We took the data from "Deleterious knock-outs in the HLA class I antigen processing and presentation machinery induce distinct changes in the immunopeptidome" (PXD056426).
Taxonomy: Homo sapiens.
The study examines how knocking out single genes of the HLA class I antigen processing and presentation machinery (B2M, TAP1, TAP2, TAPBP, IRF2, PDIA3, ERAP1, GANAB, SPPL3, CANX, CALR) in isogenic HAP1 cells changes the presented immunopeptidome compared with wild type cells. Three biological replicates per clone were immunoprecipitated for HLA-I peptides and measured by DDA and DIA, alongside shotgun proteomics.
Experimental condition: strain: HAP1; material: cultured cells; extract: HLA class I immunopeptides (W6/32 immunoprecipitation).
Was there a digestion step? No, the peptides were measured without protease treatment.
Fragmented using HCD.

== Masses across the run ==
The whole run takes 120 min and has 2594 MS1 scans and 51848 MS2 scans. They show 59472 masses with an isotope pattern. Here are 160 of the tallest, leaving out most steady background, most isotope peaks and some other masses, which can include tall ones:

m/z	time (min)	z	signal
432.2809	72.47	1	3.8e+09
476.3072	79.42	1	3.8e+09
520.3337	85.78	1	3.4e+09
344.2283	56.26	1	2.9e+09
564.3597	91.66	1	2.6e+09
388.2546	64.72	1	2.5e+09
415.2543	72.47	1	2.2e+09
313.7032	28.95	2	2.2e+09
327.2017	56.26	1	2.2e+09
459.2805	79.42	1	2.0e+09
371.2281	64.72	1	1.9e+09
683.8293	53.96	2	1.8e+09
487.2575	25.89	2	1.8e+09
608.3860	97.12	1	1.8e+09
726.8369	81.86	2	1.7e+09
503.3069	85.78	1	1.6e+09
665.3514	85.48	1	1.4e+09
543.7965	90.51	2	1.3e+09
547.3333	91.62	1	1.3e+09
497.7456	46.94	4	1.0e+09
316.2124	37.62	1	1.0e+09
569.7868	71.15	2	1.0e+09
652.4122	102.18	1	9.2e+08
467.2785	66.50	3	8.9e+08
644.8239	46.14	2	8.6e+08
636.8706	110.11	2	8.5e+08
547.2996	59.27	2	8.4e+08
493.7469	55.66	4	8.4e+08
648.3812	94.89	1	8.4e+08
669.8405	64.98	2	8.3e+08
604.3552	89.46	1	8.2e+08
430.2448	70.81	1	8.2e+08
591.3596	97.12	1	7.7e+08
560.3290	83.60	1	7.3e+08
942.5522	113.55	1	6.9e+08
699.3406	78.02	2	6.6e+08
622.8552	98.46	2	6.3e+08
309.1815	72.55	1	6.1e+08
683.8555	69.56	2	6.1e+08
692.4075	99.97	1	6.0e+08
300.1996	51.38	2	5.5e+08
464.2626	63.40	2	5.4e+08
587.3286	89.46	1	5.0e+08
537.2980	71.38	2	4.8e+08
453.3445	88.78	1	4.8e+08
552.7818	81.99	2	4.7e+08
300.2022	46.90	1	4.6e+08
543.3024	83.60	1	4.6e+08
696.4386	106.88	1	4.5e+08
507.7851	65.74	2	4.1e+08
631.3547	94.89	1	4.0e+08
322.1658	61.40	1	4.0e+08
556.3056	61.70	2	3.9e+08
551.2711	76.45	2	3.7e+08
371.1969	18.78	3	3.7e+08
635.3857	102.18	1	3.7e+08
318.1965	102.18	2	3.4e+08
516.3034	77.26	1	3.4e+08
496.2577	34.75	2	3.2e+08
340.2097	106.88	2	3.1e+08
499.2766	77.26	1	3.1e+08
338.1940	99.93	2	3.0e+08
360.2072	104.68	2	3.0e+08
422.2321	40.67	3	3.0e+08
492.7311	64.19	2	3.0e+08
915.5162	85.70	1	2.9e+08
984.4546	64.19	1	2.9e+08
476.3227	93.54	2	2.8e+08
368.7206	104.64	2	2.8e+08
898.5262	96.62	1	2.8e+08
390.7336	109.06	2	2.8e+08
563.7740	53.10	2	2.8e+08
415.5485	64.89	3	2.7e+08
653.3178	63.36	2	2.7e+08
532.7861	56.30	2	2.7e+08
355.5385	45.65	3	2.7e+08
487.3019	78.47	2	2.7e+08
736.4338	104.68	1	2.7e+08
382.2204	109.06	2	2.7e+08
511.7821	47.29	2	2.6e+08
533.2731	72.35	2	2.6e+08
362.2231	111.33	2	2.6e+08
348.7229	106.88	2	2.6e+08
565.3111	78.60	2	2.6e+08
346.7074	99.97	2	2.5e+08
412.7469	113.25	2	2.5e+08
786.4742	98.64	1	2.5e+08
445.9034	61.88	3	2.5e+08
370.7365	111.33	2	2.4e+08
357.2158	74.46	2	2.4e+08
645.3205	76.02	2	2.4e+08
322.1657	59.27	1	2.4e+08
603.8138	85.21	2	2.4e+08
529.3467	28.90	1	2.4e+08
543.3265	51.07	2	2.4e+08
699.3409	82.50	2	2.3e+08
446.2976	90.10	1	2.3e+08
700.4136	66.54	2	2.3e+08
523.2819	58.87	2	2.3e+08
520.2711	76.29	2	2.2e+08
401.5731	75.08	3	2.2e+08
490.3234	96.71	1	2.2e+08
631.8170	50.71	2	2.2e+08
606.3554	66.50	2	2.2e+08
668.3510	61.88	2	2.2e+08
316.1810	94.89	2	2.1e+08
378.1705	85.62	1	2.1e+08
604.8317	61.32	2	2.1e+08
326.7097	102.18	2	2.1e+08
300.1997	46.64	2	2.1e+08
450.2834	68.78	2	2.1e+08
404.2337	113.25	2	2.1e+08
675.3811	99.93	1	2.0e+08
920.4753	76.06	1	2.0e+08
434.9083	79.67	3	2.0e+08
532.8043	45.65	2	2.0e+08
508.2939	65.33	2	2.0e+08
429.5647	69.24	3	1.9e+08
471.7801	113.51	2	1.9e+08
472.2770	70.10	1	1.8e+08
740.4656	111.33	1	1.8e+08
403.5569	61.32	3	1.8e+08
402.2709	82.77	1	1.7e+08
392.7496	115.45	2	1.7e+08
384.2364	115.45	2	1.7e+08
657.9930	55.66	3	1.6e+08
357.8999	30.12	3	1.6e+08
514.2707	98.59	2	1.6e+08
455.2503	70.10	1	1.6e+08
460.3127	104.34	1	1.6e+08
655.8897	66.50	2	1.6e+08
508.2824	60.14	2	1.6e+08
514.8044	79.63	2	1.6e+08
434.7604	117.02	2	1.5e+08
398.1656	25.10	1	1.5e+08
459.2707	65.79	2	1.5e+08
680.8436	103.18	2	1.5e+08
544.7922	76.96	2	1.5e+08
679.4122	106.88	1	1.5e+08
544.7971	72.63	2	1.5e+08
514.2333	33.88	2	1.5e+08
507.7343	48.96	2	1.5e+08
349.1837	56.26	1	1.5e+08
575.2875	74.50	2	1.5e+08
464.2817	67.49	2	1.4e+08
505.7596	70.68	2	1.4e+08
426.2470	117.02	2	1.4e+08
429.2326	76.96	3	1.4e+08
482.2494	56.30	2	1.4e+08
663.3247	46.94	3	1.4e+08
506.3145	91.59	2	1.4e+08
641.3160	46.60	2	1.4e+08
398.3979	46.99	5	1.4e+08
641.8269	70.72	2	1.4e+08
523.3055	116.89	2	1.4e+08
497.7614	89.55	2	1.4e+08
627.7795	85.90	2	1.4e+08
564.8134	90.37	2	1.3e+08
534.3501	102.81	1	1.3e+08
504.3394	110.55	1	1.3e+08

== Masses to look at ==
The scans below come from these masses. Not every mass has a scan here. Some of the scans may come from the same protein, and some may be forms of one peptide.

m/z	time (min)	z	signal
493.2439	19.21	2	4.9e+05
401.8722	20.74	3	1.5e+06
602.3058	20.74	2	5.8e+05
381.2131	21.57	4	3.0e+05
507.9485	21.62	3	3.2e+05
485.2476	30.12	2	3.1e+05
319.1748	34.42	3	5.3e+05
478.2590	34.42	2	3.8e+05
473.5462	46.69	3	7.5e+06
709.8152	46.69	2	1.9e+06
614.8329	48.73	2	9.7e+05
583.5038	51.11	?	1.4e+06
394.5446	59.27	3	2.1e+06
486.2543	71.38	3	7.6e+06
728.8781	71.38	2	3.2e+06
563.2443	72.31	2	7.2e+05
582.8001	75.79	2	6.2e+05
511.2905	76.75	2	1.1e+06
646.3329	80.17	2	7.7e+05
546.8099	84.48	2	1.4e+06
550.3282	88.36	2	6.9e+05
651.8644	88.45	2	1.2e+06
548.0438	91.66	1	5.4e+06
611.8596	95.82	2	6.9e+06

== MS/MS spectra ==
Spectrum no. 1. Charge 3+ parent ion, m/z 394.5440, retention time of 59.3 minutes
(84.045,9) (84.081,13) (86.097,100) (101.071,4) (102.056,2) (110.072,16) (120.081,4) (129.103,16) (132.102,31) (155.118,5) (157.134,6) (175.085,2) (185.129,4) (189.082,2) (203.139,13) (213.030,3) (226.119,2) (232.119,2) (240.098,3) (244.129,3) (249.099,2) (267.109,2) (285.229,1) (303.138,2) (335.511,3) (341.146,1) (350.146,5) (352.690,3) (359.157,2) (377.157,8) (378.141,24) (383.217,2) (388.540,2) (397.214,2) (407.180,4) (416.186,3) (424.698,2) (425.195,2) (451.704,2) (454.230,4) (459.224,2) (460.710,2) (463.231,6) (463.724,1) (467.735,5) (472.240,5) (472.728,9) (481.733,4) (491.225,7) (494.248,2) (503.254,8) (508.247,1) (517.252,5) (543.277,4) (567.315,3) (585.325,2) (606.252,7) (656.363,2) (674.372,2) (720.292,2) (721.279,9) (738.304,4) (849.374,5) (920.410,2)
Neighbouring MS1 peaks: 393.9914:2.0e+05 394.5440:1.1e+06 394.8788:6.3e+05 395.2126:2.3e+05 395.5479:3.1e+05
Marked peaks: 84.045 imm(E-H2O); 84.081 imm(K-NH3); 86.097 imm(L/I); 101.071 a1; 102.056 imm(E); 110.072 imm(H); 132.102 y1; 185.129 y2-H2O; 189.082 b3-H2O²⁺; 203.139 y2; 240.098 b2-H2O; 244.129 DK internal; 249.099 EH-H2O internal; 267.109 EH internal; 303.138 b5-H2O²⁺; 359.157 DDK internal; 377.157 b3-H2O; 378.141 b3-NH3; 388.540 prec-H2O³⁺; 424.698 b7-H2O²⁺; 425.195 b7-NH3²⁺; 472.240 IDDK internal; 481.733 b8-NH3²⁺; 491.225 b4-NH3; 508.247 b4; 517.252 b9-NH3²⁺; 606.252 b5-NH3; 656.363 y6-H2O; 674.372 y6; 720.292 b6-H2O; 721.279 b6-NH3; 738.304 b6; 849.374 b7-NH3
Peptide candidates:
1. QEHIDDKIAL, 90%

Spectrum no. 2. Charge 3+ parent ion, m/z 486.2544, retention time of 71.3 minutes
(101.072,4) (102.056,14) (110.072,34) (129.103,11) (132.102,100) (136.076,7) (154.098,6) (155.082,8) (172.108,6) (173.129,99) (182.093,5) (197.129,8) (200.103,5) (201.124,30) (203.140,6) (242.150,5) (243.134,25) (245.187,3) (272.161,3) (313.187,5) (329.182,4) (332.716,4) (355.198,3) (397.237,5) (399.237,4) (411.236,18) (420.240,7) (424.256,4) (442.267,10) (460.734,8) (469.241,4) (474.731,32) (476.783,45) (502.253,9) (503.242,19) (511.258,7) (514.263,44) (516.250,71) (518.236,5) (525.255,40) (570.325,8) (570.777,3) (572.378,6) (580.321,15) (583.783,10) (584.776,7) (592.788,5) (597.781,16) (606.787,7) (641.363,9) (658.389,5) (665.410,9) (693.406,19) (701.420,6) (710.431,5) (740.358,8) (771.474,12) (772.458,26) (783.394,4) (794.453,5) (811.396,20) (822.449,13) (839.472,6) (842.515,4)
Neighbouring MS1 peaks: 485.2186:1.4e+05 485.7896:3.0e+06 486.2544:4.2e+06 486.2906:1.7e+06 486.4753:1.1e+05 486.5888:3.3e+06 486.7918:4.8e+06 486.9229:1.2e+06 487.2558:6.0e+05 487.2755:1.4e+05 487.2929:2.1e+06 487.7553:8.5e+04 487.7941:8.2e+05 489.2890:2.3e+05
Marked peaks: 102.056 imm(E); 110.072 imm(H); 132.102 y1; 136.076 imm(Y); 243.134 EL internal; 245.187 y2; 399.237 b3; 474.731 b8²⁺; 514.263 b4; 516.250 b9-H2O²⁺; 525.255 b9²⁺; 597.781 b10-H2O²⁺; 606.787 b10²⁺; 740.358 b6; 811.396 b7
Peptide candidates:
1. RELDPEAHTYIL, 99%

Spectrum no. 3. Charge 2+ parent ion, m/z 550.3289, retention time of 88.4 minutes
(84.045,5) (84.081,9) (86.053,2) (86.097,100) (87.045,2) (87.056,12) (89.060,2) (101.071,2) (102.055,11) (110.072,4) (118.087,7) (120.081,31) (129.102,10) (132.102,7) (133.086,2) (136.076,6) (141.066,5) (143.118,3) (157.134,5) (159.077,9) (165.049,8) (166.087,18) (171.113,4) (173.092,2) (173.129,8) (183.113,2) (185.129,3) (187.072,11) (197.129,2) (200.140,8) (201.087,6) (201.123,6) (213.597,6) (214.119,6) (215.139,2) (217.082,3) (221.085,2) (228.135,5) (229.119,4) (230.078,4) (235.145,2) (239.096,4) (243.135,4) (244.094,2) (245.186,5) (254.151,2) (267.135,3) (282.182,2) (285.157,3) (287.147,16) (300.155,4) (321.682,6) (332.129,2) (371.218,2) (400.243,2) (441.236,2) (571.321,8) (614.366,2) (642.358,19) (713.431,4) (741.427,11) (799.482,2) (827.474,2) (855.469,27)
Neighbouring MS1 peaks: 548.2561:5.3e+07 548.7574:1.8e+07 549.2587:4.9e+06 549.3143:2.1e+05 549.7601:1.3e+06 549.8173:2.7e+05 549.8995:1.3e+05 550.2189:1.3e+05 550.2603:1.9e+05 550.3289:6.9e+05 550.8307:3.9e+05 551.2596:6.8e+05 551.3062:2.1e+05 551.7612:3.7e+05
Marked peaks: 84.045 imm(E-H2O); 86.097 imm(L/I); 87.056 imm(N); 102.055 imm(E); 132.102 y1; 245.186 y2; 285.157 AVN internal; 321.682 b6²⁺; 371.218 b7²⁺; 571.321 b5; 614.366 a6; 642.358 b6; 713.431 a7; 741.427 b7; 827.474 a8; 855.469 b8
Peptide candidates:
1. REATIAVNIL, 99%

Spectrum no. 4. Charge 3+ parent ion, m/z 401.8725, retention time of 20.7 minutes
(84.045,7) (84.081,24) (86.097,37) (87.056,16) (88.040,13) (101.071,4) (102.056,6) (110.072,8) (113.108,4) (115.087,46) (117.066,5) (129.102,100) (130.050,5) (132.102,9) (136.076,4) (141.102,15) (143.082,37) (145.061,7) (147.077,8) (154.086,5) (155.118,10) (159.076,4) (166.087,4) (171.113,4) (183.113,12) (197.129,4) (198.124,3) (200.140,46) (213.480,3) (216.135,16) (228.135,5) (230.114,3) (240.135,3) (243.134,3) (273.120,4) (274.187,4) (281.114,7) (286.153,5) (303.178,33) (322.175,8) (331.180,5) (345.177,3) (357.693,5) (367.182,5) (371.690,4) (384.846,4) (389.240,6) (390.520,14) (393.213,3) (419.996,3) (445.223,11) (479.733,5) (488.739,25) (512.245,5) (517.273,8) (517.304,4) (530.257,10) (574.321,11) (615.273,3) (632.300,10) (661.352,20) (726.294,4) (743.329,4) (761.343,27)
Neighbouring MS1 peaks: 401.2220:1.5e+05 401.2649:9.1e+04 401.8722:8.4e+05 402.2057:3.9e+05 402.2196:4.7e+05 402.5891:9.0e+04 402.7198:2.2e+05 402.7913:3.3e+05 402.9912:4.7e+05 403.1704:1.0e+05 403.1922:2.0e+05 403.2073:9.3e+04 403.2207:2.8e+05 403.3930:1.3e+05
Marked peaks: 84.045 imm(E-H2O); 84.081 imm(K-NH3); 86.097 imm(L/I); 87.056 a1; 88.040 imm(D); 101.071 imm(Q); 102.056 imm(E); 130.050 y1-NH3; 147.077 y1; 200.140 a2; 228.135 b2; 286.153 y2-NH3; 303.178 y2; 345.177 SKE internal; 445.223 y7²⁺; 479.733 y8-H2O²⁺; 488.739 y8²⁺; 517.273 y4; 615.273 y5-NH3; 632.300 y5; 743.329 y6-H2O; 761.343 y6
Peptide candidates:
1. NLSKEDDVRQ, 99%

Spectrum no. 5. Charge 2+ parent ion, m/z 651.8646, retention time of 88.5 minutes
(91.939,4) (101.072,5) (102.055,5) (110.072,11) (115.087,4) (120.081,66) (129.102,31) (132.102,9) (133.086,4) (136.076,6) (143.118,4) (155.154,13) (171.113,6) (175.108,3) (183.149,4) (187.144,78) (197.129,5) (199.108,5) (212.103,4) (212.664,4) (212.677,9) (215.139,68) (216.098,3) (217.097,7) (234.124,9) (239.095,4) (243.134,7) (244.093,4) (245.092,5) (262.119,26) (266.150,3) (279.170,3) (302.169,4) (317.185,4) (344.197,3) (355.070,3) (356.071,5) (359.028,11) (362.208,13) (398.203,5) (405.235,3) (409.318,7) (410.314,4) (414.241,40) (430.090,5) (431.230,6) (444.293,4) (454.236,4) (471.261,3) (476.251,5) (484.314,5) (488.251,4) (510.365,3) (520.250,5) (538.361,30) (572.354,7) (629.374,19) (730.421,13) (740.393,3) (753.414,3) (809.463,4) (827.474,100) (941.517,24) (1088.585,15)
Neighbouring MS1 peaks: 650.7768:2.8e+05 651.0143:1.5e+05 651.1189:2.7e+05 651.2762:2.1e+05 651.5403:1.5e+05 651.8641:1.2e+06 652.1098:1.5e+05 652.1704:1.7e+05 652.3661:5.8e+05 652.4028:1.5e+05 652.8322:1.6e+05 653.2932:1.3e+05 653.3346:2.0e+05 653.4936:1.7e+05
Marked peaks: 120.081 imm(F); 143.118 LG-CO internal; 171.113 LG internal; 175.108 y2; 187.144 a2; 197.129 b2-H2O; 199.108 PT internal; 212.103 NP internal; 215.139 b2; 216.098 TGG internal; 234.124 FN-CO internal; 262.119 FN internal; 344.197 b3-H2O; 362.208 b3; 405.235 y9-H2O²⁺; 414.241 y9²⁺; 444.293 y4; 471.261 y10²⁺; 476.251 b4; 572.354 y6; 629.374 y7; 730.421 y8; 809.463 y9-H2O; 827.474 y9; 941.517 y10; 1088.585 y11
Peptide candidates:
1. TLFNPTGGARLGV, 99%

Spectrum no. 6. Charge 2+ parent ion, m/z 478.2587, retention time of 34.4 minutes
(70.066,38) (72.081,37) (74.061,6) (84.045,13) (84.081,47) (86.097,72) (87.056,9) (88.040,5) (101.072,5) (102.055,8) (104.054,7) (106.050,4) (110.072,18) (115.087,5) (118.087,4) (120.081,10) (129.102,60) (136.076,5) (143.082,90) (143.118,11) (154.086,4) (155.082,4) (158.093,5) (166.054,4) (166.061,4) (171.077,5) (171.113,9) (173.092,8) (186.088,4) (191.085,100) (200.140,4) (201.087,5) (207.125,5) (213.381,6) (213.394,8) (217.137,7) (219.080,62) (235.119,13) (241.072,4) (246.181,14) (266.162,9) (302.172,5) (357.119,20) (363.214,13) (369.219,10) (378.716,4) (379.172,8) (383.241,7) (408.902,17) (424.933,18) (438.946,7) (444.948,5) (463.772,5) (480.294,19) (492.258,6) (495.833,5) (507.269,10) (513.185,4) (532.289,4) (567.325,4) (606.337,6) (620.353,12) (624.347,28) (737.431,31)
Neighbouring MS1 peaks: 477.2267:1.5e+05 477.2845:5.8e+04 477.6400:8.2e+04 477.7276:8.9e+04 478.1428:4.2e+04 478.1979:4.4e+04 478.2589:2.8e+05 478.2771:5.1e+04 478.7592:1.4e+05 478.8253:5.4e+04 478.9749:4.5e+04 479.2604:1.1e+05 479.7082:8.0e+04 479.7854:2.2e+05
Marked peaks: 70.066 imm(P); 72.081 imm(V); 84.081 imm(K-NH3); 86.097 imm(L/I); 104.054 imm(M); 110.072 imm(H); 118.087 y1; 143.118 LG-CO internal; 171.113 LG internal; 191.085 a2; 207.125 PH-CO internal; 219.080 b2; 235.119 PH internal; 246.181 y2; 266.162 HK internal; 363.214 PHK internal; 369.219 y7²⁺; 379.172 GSPH internal; 383.241 y3; 480.294 y4; 567.325 y5; 606.337 y6-H2O; 624.347 y6; 737.431 y7
Peptide candidates:
1. SMLGSPHKV, 99%

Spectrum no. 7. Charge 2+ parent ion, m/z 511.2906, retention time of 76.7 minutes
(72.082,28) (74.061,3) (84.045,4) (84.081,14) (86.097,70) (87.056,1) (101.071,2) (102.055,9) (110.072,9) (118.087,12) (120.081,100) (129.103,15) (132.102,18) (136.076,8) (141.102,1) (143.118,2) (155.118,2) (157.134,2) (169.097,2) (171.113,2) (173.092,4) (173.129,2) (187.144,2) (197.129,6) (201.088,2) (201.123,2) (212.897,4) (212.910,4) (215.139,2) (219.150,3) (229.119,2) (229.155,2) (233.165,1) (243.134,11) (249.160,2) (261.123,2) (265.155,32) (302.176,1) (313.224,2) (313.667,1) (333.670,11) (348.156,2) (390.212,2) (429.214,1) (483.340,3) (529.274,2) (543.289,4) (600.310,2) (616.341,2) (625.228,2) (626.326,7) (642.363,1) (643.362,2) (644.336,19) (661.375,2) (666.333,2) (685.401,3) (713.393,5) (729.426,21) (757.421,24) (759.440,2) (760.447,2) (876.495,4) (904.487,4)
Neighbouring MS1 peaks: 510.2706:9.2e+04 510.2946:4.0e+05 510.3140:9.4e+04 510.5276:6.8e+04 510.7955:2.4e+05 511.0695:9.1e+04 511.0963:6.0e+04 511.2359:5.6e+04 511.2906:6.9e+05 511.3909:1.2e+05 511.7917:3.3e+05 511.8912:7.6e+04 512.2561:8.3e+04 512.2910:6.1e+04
Marked peaks: no assignments
Peptide candidates: unknown

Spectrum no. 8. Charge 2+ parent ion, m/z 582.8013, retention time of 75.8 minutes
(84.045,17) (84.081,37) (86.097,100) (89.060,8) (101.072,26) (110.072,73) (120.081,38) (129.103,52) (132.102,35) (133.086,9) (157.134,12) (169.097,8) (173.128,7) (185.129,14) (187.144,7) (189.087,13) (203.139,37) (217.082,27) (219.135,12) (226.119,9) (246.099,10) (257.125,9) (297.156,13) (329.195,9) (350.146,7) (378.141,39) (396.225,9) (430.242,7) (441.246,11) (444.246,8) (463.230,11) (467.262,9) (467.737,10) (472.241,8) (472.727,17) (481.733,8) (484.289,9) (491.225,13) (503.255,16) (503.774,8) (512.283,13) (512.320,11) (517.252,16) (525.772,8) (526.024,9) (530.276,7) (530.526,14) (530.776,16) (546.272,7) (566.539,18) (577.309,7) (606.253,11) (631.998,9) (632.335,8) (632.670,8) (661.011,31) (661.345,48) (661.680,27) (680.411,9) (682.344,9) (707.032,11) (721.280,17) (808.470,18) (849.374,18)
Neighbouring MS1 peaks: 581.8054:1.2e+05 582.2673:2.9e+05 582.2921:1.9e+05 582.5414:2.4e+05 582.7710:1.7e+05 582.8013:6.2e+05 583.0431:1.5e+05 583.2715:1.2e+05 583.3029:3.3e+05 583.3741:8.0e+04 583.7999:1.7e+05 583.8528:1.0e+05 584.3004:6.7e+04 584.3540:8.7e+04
Compared with scan 1, this peptide measures about 17.02 Da lighter. Recurring here: scan 1's y1 and y2. Moved by the same mass: scan 1's b4 to 491.225, b6 to 721.280.
Marked peaks: 84.045 a1; 84.081 imm(K-NH3); 86.097 imm(L/I); 101.072 imm(Q); 110.072 imm(H); 132.102 y1; 185.129 y2-H2O; 203.139 y2; 350.146 a3; 378.141 b3; 463.230 a4; 472.241 IDDK internal; 472.727 b8-H2O²⁺; 481.733 b8²⁺; 491.225 b4; 517.252 b9²⁺; 606.253 b5; 721.280 b6; 849.374 b7
Peptide candidates:
1. (pyro)-QEHIDDKIAL, 99%

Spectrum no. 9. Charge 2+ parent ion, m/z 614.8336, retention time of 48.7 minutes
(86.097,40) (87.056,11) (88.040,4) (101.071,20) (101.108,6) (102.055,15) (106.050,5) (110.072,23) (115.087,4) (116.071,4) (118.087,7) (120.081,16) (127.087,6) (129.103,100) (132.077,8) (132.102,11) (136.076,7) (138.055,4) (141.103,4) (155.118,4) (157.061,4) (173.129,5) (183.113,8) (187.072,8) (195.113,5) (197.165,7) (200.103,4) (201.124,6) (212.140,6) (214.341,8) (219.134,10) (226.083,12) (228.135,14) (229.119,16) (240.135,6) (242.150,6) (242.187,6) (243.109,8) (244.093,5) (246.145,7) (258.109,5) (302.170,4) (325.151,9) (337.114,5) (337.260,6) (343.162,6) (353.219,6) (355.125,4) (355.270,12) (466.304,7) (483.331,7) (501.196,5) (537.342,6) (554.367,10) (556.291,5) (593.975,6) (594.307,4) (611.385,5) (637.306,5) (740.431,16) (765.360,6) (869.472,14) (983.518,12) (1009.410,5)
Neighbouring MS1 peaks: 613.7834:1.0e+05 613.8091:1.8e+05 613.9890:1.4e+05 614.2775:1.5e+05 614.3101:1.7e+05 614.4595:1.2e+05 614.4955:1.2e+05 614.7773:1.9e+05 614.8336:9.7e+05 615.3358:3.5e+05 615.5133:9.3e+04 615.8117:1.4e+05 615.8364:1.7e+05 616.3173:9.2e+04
Marked peaks: 86.097 imm(L/I); 87.056 imm(N); 101.071 imm(Q); 101.108 a1; 102.055 imm(E); 118.087 y1; 228.135 y2-H2O; 229.119 y2-NH3; 242.187 b2; 246.145 y2; 258.109 AGE internal; 337.260 b3-H2O; 343.162 y3-NH3; 355.270 b3; 466.304 b4-NH3; 483.331 b4; 501.196 EENQ internal; 537.342 b5-NH3; 554.367 b5; 556.291 b10²⁺; 611.385 b6; 740.431 b7; 869.472 b8; 983.518 b9
Peptide candidates:
1. KLLQAGEENQV, 99%

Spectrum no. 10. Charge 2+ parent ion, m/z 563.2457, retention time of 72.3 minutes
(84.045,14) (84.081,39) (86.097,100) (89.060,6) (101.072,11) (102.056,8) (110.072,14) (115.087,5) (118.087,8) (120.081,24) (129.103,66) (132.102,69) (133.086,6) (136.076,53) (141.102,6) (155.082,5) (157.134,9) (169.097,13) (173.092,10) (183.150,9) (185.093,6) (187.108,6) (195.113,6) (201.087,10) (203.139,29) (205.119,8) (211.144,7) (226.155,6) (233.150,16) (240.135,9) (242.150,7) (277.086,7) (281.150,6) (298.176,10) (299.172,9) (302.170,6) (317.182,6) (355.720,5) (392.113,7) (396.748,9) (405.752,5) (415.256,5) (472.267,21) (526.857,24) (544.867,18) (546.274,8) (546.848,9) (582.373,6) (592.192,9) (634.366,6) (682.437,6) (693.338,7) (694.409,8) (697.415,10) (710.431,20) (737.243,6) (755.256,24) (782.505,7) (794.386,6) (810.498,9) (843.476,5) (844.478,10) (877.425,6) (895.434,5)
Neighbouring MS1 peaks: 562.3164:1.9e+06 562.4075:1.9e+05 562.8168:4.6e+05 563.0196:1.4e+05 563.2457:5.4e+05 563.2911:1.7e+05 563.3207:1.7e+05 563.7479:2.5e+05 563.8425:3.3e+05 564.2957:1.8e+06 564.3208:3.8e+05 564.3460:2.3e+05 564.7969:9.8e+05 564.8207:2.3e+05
Marked peaks: 84.045 imm(E-H2O); 86.097 imm(L/I); 102.056 imm(E); 132.102 y1; 136.076 imm(Y); 173.092 a2; 201.087 b2; 203.139 y2; 240.135 PAA internal; 392.113 M(ox)ED internal; 592.192 b5; 737.243 b6-H2O; 755.256 b6
Peptide candidates:
1. AEM(ox)EDYPAAL, 99%

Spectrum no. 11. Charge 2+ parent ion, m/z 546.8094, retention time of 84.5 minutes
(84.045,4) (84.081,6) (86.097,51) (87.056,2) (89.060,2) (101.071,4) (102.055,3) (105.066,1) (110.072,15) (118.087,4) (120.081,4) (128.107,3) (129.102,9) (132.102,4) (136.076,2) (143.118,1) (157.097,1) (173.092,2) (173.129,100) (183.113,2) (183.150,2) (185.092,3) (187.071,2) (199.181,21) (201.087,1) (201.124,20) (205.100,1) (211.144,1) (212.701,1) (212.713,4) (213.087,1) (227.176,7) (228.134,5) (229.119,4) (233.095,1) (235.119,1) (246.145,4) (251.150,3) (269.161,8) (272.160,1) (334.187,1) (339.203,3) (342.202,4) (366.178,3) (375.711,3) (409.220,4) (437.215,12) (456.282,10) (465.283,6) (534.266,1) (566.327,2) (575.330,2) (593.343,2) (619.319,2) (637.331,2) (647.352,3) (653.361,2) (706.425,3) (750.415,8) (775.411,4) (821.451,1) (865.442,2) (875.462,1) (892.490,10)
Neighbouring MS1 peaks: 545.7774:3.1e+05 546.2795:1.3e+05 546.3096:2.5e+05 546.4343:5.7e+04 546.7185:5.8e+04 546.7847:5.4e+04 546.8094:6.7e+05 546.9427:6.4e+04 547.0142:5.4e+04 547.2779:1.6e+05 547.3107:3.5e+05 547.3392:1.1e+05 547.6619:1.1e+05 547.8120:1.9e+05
Marked peaks: 84.045 imm(Q-NH3); 86.097 imm(L/I); 101.071 imm(Q); 110.072 imm(H); 118.087 y1; 173.129 a2; 183.113 b2-H2O; 183.150 PI-CO internal; 187.071 AD internal; 201.124 b2; 211.144 PI internal; 228.134 y2-H2O; 229.119 y2-NH3; 235.119 HP internal; 246.145 y2; 251.150 IH internal; 272.160 b3; 339.203 PIQ internal; 342.202 y3-NH3; 366.178 DIH internal; 437.215 ADIH internal; 456.282 y4; 593.343 y5; 619.319 b6-H2O; 637.331 b6; 706.425 y6; 821.451 y7; 875.462 y8-NH3; 892.490 y8
Peptide candidates:
1. SIADIHPIQV, 99%

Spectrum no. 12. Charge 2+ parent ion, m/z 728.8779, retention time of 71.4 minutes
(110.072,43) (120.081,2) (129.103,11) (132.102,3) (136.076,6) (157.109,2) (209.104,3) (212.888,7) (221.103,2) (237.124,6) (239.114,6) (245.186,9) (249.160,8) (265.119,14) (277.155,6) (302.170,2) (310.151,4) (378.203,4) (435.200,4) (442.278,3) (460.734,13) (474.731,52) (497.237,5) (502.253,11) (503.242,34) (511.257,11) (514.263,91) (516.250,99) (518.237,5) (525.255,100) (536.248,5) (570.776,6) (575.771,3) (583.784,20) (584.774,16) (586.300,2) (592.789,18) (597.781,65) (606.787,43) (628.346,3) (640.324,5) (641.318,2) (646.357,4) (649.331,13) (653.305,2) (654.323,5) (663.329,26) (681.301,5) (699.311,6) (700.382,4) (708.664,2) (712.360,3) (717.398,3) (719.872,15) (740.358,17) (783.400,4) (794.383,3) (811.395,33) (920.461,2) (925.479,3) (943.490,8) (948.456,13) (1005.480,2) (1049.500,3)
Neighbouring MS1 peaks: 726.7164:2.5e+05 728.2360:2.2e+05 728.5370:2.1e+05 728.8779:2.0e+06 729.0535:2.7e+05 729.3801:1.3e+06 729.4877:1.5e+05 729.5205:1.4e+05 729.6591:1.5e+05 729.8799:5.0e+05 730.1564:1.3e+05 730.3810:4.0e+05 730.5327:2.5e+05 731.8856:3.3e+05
Same neutral mass as scan 2, in a different charge state and at about the same time. Recurring here: scan 2's b4, b6, b7, b8²⁺, b9²⁺, b10²⁺, y1 and y2.
Marked peaks: 110.072 imm(H); 132.102 y1; 136.076 imm(Y); 209.104 AH internal; 221.103 HT-H2O internal; 237.124 TY-CO internal; 239.114 HT internal; 245.186 y2; 249.160 YI-CO internal; 265.119 TY internal; 277.155 YI internal; 310.151 AHT internal; 378.203 TYI internal; 435.200 PEAH internal; 474.731 b8²⁺; 497.237 b4-NH3; 514.263 b4; 516.250 b9-H2O²⁺; 525.255 b9²⁺; 536.248 PEAHT internal; 586.300 y10²⁺; 597.781 b10-H2O²⁺; 606.787 b10²⁺; 628.346 y5-H2O; 646.357 y5; 654.323 b11-H2O²⁺; 663.329 b11²⁺; 699.311 PEAHTY internal; 712.360 a6; 717.398 y6; 719.872 prec-H2O²⁺; 740.358 b6; 783.400 a7; 811.395 b7; 920.461 a8; 925.479 y8-H2O; 943.490 y8; 948.456 b8; 1049.500 b9
Peptide candidates:
1. RELDPEAHTYIL, 99%

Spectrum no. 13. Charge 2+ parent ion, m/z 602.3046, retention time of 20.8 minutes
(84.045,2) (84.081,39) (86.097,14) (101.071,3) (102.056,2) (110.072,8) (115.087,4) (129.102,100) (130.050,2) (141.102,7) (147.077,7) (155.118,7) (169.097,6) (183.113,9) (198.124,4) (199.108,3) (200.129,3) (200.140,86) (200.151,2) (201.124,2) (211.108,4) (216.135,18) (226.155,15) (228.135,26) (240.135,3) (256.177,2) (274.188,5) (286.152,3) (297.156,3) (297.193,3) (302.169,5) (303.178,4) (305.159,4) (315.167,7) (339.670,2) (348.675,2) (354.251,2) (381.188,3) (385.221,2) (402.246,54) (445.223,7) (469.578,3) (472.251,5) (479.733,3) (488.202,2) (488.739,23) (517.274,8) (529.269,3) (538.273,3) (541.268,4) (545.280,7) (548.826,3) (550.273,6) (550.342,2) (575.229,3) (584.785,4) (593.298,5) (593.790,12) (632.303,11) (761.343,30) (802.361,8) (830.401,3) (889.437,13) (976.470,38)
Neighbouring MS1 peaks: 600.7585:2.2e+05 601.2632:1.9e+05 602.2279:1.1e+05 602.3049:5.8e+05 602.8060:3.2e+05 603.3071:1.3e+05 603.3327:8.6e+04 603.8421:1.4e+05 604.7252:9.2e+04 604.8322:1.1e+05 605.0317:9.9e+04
Same neutral mass as scan 4, in a different charge state and at about the same time. Shared peaks include scan 4's b2, y1, y2, y4, y5, y6, y7²⁺ and y8²⁺.
Marked peaks: 84.045 imm(E-H2O); 84.081 imm(K-NH3); 86.097 imm(L/I); 101.071 imm(Q); 102.056 imm(E); 130.050 y1-NH3; 147.077 y1; 183.113 LS-H2O internal; 198.124 SK-H2O internal; 200.140 a2; 201.124 LS internal; 211.108 b2-NH3; 216.135 SK internal; 228.135 b2; 256.177 VR internal; 286.152 y2-NH3; 297.156 b3-H2O; 303.178 y2; 315.167 b3; 385.221 y3-NH3; 402.246 y3; 445.223 y7²⁺; 479.733 y8-H2O²⁺; 488.202 KEDD internal; 488.739 y8²⁺; 517.274 y4; 529.269 b9²⁺; 545.280 y9²⁺; 593.298 prec-H2O²⁺; 593.790 prec-NH3²⁺; 632.303 y5; 761.343 y6; 802.361 b7; 889.437 y7; 976.470 y8
Peptide candidates:
1. NLSKEDDVRQ, 99%

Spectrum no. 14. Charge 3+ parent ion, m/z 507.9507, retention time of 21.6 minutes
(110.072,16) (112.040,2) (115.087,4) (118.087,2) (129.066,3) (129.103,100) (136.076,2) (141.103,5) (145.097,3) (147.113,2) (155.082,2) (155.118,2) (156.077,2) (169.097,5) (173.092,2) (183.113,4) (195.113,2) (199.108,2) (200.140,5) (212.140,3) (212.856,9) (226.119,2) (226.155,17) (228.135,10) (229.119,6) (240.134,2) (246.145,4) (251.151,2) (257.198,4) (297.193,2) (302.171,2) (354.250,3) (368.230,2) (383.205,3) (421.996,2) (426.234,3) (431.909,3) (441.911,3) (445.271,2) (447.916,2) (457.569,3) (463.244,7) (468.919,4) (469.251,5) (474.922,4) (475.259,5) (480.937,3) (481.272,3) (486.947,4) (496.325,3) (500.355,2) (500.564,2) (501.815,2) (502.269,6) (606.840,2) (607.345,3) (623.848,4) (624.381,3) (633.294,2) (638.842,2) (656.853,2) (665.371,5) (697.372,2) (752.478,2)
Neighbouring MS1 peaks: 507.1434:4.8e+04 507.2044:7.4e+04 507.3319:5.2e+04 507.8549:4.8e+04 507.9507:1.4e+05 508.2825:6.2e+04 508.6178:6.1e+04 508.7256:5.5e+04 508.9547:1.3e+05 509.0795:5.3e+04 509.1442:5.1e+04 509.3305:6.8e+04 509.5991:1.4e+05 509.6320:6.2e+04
Marked peaks: 110.072 imm(H); 118.087 y1; 212.140 b2-CH4SO; 228.135 y2-H2O; 229.119 y2-NH3; 240.134 y4-NH3²⁺; 246.145 y2; 368.230 y6-NH3²⁺; 383.205 y3; 445.271 y7²⁺; 501.815 y8²⁺; 502.269 prec-NH3³⁺; 623.848 y10²⁺; 624.381 y5; 633.294 b5; 638.842 b10²⁺; 665.371 y11-CH4SO²⁺; 697.372 y11²⁺; 752.478 y6
Peptide candidates:
1. KM(ox)DELHKKLHQV, 90%

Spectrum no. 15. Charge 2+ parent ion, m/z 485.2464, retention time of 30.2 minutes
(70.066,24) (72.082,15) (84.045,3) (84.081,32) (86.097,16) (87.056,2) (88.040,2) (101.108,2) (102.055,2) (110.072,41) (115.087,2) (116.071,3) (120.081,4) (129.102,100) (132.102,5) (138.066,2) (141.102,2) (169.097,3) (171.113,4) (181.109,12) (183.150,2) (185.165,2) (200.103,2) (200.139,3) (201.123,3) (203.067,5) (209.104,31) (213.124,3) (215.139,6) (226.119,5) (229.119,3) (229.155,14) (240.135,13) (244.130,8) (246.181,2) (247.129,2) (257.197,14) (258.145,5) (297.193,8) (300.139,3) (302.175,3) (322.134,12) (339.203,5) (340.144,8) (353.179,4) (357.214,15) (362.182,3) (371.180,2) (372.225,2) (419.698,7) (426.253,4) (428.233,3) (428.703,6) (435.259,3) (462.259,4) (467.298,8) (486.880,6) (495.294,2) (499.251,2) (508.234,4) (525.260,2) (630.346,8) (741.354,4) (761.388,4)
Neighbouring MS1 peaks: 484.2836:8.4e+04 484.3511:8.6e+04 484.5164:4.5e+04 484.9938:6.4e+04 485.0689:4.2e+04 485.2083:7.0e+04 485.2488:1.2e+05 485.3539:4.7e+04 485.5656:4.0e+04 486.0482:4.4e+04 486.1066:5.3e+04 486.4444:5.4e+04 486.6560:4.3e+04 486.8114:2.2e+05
Marked peaks: 70.066 imm(P); 84.081 imm(K-NH3); 86.097 imm(L/I); 88.040 imm(D); 101.108 imm(K); 110.072 imm(H); 132.102 y1; 181.109 a2; 209.104 b2; 229.119 y2-H2O; 247.129 y2; 258.145 y5-H2O²⁺; 297.193 PAK internal; 300.139 AMP internal; 322.134 b3-H2O; 340.144 b3; 353.179 b7-H2O²⁺; 362.182 b7²⁺; 419.698 b8²⁺; 428.233 MPAK internal; 462.259 y4; 499.251 PAKSD internal; 508.234 b5; 630.346 y6; 761.388 y7
Peptide candidates:
1. HAMPAKSDL, 99%

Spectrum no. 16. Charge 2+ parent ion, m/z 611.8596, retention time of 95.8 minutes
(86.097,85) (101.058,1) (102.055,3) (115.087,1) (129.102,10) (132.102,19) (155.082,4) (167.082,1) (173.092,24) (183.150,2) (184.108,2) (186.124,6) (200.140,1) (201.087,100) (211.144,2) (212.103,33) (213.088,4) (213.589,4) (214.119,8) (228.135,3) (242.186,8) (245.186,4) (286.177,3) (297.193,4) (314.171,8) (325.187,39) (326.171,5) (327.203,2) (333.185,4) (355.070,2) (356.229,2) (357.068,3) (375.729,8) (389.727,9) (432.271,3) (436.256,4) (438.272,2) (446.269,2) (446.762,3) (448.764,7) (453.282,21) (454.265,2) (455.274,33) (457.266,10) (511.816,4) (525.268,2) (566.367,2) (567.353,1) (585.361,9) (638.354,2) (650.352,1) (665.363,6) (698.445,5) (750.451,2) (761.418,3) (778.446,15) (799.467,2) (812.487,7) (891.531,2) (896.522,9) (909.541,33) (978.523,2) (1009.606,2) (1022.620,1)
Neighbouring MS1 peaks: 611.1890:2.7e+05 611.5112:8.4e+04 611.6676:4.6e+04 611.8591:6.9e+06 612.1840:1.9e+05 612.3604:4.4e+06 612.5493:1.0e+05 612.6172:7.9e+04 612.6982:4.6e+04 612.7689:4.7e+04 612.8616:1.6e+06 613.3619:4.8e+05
Marked peaks: 86.097 imm(L/I); 102.055 imm(E); 132.102 y1; 173.092 a2; 183.150 IP-CO internal; 184.108 PN-CO internal; 200.140 NI-CO internal; 201.087 b2; 211.144 IP internal; 212.103 PN internal; 213.088 PD internal; 228.135 NI internal; 242.186 IK internal; 245.186 y2; 286.177 a3; 314.171 b3; 325.187 IPN internal; 326.171 PDI internal; 356.229 NIK internal; 438.272 IPNI internal; 446.269 y8-H2O²⁺; 446.762 y8-NH3²⁺; 453.282 PNIK internal; 454.265 IKPD internal; 455.274 y8²⁺; 457.266 y4; 511.816 y9²⁺; 525.268 b5; 567.353 y5-H2O; 585.361 y5; 638.354 b6; 665.363 PNIKPD internal; 698.445 y6; 812.487 y7; 891.531 y8-H2O; 909.541 y8; 978.523 b9; 1022.620 y9
Peptide candidates:
1. AEIPNIKPDIL, 99%

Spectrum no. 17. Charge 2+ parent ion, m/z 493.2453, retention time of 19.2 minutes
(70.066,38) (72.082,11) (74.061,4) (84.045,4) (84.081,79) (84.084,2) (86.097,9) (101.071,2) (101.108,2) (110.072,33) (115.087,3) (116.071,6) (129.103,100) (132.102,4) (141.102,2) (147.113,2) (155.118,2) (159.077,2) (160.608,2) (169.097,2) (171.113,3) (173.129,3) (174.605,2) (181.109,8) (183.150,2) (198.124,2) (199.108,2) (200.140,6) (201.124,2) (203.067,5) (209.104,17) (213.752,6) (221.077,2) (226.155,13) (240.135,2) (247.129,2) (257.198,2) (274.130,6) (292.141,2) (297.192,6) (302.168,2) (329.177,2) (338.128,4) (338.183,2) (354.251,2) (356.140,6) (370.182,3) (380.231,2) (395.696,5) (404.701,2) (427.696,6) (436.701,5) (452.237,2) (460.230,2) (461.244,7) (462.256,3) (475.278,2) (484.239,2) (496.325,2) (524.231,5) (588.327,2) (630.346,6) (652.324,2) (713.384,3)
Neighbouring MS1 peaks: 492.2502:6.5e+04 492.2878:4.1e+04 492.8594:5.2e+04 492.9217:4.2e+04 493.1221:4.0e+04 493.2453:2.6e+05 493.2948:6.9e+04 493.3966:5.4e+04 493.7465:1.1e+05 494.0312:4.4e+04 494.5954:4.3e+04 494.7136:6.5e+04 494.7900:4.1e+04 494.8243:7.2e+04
Relative to scan 15, this peptide measures about 16.00 Da heavier. Shared peaks include that scan's b2, y1, y2, y4 and y6. Moved by the same mass, divided by the ion's charge: that scan's b3 to 356.140, b5 to 524.231, b7²⁺ to 370.182, b8²⁺ to 427.696.
Marked peaks: 70.066 imm(P); 84.081 imm(K-NH3); 86.097 imm(L/I); 101.108 imm(K); 110.072 imm(H); 132.102 y1; 181.109 a2; 209.104 b2; 247.129 y2; 292.141 b3-CH4SO; 297.192 PAK internal; 338.128 b3-H2O; 356.140 b3; 370.182 b7²⁺; 427.696 b8²⁺; 460.230 b5-CH4SO; 461.244 prec-CH4SO²⁺; 462.256 y4; 484.239 prec-H2O²⁺; 524.231 b5; 588.327 b6-CH4SO; 630.346 y6; 652.324 b6; 713.384 y7-CH4SO
Peptide candidates:
1. HAM(ox)PAKSDL, 99%

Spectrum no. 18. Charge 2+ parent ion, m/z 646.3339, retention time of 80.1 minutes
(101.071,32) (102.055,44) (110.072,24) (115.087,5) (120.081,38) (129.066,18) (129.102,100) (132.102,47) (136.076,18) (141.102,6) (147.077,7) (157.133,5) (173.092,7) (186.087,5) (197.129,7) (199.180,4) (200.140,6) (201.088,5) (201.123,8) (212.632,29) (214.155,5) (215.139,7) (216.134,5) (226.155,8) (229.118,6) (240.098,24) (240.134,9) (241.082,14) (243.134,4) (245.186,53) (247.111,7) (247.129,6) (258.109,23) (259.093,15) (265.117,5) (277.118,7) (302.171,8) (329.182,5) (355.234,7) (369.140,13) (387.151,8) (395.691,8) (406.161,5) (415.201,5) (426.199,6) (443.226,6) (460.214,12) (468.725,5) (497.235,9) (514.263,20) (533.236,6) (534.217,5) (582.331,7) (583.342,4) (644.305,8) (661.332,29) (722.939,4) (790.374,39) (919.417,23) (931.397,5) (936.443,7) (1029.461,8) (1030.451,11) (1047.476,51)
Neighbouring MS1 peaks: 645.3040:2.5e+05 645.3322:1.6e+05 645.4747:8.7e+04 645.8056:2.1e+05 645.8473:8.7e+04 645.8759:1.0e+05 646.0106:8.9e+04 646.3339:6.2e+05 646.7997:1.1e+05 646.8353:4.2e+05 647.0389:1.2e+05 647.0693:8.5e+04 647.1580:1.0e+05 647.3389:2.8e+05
Marked peaks: 101.071 imm(Q); 102.055 imm(E); 120.081 imm(F); 132.102 y1; 173.092 EA-CO internal; 186.087 AN internal; 201.088 EA internal; 240.098 EQ-H2O internal; 240.134 b2-H2O; 241.082 EE-H2O internal; 245.186 y2; 258.109 EQ internal; 259.093 EE internal; 277.118 FE internal; 329.182 b3; 355.234 y3-H2O; 369.140 EEQ-H2O internal; 387.151 EEQ internal; 395.691 b7²⁺; 406.161 FEE internal; 426.199 b4-NH3; 443.226 b4; 460.214 b8²⁺; 497.235 b5-NH3; 514.263 b5; 534.217 FEEQ internal; 644.305 b6-NH3; 661.332 b6; 790.374 b7; 919.417 b8; 1029.461 b9-H2O; 1030.451 b9-NH3; 1047.476 b9
Peptide candidates:
1. KEANAFEEQLL, 99%

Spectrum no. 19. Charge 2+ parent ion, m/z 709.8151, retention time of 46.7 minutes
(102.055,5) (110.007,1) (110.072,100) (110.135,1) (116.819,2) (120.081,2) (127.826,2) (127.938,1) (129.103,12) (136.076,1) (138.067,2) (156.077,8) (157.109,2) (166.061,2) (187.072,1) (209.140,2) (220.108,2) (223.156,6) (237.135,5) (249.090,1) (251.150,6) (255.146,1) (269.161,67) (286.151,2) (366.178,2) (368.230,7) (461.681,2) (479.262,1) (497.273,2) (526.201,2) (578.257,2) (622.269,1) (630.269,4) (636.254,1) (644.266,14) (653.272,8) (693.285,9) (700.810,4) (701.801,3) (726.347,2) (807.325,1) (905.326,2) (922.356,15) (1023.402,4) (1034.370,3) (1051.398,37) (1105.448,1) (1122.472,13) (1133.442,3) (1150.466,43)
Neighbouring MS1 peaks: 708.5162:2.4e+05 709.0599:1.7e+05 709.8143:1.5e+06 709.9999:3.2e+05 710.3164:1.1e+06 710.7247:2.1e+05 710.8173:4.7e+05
Marked peaks: 102.055 imm(E); 110.072 imm(H); 136.076 imm(Y); 209.140 VH-CO internal; 237.135 VH internal; 251.150 y2-H2O; 269.161 y2; 286.151 b2; 366.178 EVH internal; 368.230 y3; 461.681 b7²⁺; 479.262 y4-H2O; 497.273 y4; 526.201 b8²⁺; 578.257 b4; 644.266 b10²⁺; 693.285 b5; 700.810 prec-H2O²⁺; 726.347 y6; 807.325 b6; 905.326 b7-NH3; 922.356 b7; 1023.402 a8; 1034.370 b8-NH3; 1051.398 b8; 1122.472 a9; 1133.442 b9-NH3; 1150.466 b9
Peptide candidates:
1. REYEDNDEVHI, 99%

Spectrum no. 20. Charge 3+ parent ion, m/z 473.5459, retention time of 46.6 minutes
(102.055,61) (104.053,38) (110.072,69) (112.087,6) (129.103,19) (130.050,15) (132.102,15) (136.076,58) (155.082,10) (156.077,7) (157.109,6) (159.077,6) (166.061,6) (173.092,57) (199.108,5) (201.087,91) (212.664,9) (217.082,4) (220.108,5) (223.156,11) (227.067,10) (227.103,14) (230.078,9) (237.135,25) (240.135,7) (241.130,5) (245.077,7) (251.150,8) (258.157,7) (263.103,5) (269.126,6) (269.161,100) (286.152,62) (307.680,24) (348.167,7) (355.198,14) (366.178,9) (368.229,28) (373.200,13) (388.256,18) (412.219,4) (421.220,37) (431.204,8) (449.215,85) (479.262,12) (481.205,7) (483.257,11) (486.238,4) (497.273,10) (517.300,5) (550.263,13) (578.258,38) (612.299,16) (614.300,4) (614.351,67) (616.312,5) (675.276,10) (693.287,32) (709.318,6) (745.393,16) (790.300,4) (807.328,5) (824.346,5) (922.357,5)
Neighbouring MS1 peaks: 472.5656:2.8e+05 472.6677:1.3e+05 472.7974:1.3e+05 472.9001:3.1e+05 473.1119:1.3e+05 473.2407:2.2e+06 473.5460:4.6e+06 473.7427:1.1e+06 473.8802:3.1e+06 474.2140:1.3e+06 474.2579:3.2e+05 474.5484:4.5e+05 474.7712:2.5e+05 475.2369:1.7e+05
Same neutral mass as scan 19, in a different charge state and at about the same time. Shared peaks include that scan's b2, b4, b5, b6, b7, y2, y3 and y4.
Marked peaks: 102.055 imm(E); 110.072 imm(H); 112.087 imm(R-NH3); 132.102 y1; 136.076 imm(Y); 217.082 ED-CO internal; 227.067 ED-H2O internal; 230.078 DN internal; 237.135 VH internal; 240.135 y4-H2O²⁺; 245.077 ED internal; 251.150 y2-H2O; 258.157 a2; 269.126 b2-NH3; 269.161 y2; 286.152 b2; 348.167 EVH-H2O internal; 366.178 EVH internal; 368.229 y3; 421.220 a3; 431.204 b3-H2O; 449.215 b3; 479.262 y4-H2O; 481.205 DEVH internal; 497.273 y4; 550.263 a4; 578.258 b4; 612.299 y5; 675.276 b5-H2O; 693.287 b5; 709.318 y6-NH3; 790.300 b6-NH3; 807.328 b6; 824.346 y7-NH3; 922.357 b7
Peptide candidates:
1. REYEDNDEVHI, 99%

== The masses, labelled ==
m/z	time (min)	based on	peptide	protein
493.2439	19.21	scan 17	HAM(ox)PAKSDL	ADGRV1
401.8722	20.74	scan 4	NLSKEDDVRQ	RPS6
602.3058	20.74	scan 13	NLSKEDDVRQ	RPS6
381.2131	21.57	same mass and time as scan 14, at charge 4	KM(ox)DELHKKLHQV	BUB1
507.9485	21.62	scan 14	KM(ox)DELHKKLHQV	BUB1
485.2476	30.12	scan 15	HAMPAKSDL	ADGRV1
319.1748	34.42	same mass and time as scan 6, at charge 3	SMLGSPHKV	PHAF1
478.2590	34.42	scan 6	SMLGSPHKV	PHAF1
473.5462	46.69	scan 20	REYEDNDEVHI	CPSF3
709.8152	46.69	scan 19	REYEDNDEVHI	CPSF3
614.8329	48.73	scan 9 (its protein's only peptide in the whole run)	KLLQAGEENQV	MED4 (rests on one peptide)
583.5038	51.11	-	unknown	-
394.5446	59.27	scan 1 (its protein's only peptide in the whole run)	QEHIDDKIAL	PAAT (rests on one peptide)
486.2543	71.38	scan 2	RELDPEAHTYIL	MAGEE1
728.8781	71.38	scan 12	RELDPEAHTYIL	MAGEE1
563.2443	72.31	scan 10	AEM(ox)EDYPAAL	TONSL
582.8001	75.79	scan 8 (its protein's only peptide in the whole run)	(pyro)-QEHIDDKIAL	PAAT (rests on one peptide)
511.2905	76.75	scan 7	unknown	-
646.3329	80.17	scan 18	KEANAFEEQLL	BUB1
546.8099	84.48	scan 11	SIADIHPIQV	PHKA2
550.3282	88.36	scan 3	REATIAVNIL	ADGRV1
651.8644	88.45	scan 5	TLFNPTGGARLGV	ADGRV1
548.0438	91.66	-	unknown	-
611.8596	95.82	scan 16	AEIPNIKPDIL	CPSF3

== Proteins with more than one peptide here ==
- Scans 3, 5, 15 and 17: 3 peptides of Adhesion G-protein coupled receptor V1 (ADGRV1, Q8WXG9). These scans cover residues 1499-1507, 3170-3182 and 3601-3610 of its 6306 residues.
- Scans 14 and 18: 2 peptides of Mitotic checkpoint serine/threonine-protein kinase BUB1 (BUB1, O43683). These scans cover residues 279-289 and 292-303 of its 1085 residues.
- Scans 16, 19 and 20: 2 peptides of Cleavage and polyadenylation specificity factor subunit 3 (CPSF3, Q9UKF6). These scans cover residues 191-201 and 433-443 of its 684 residues.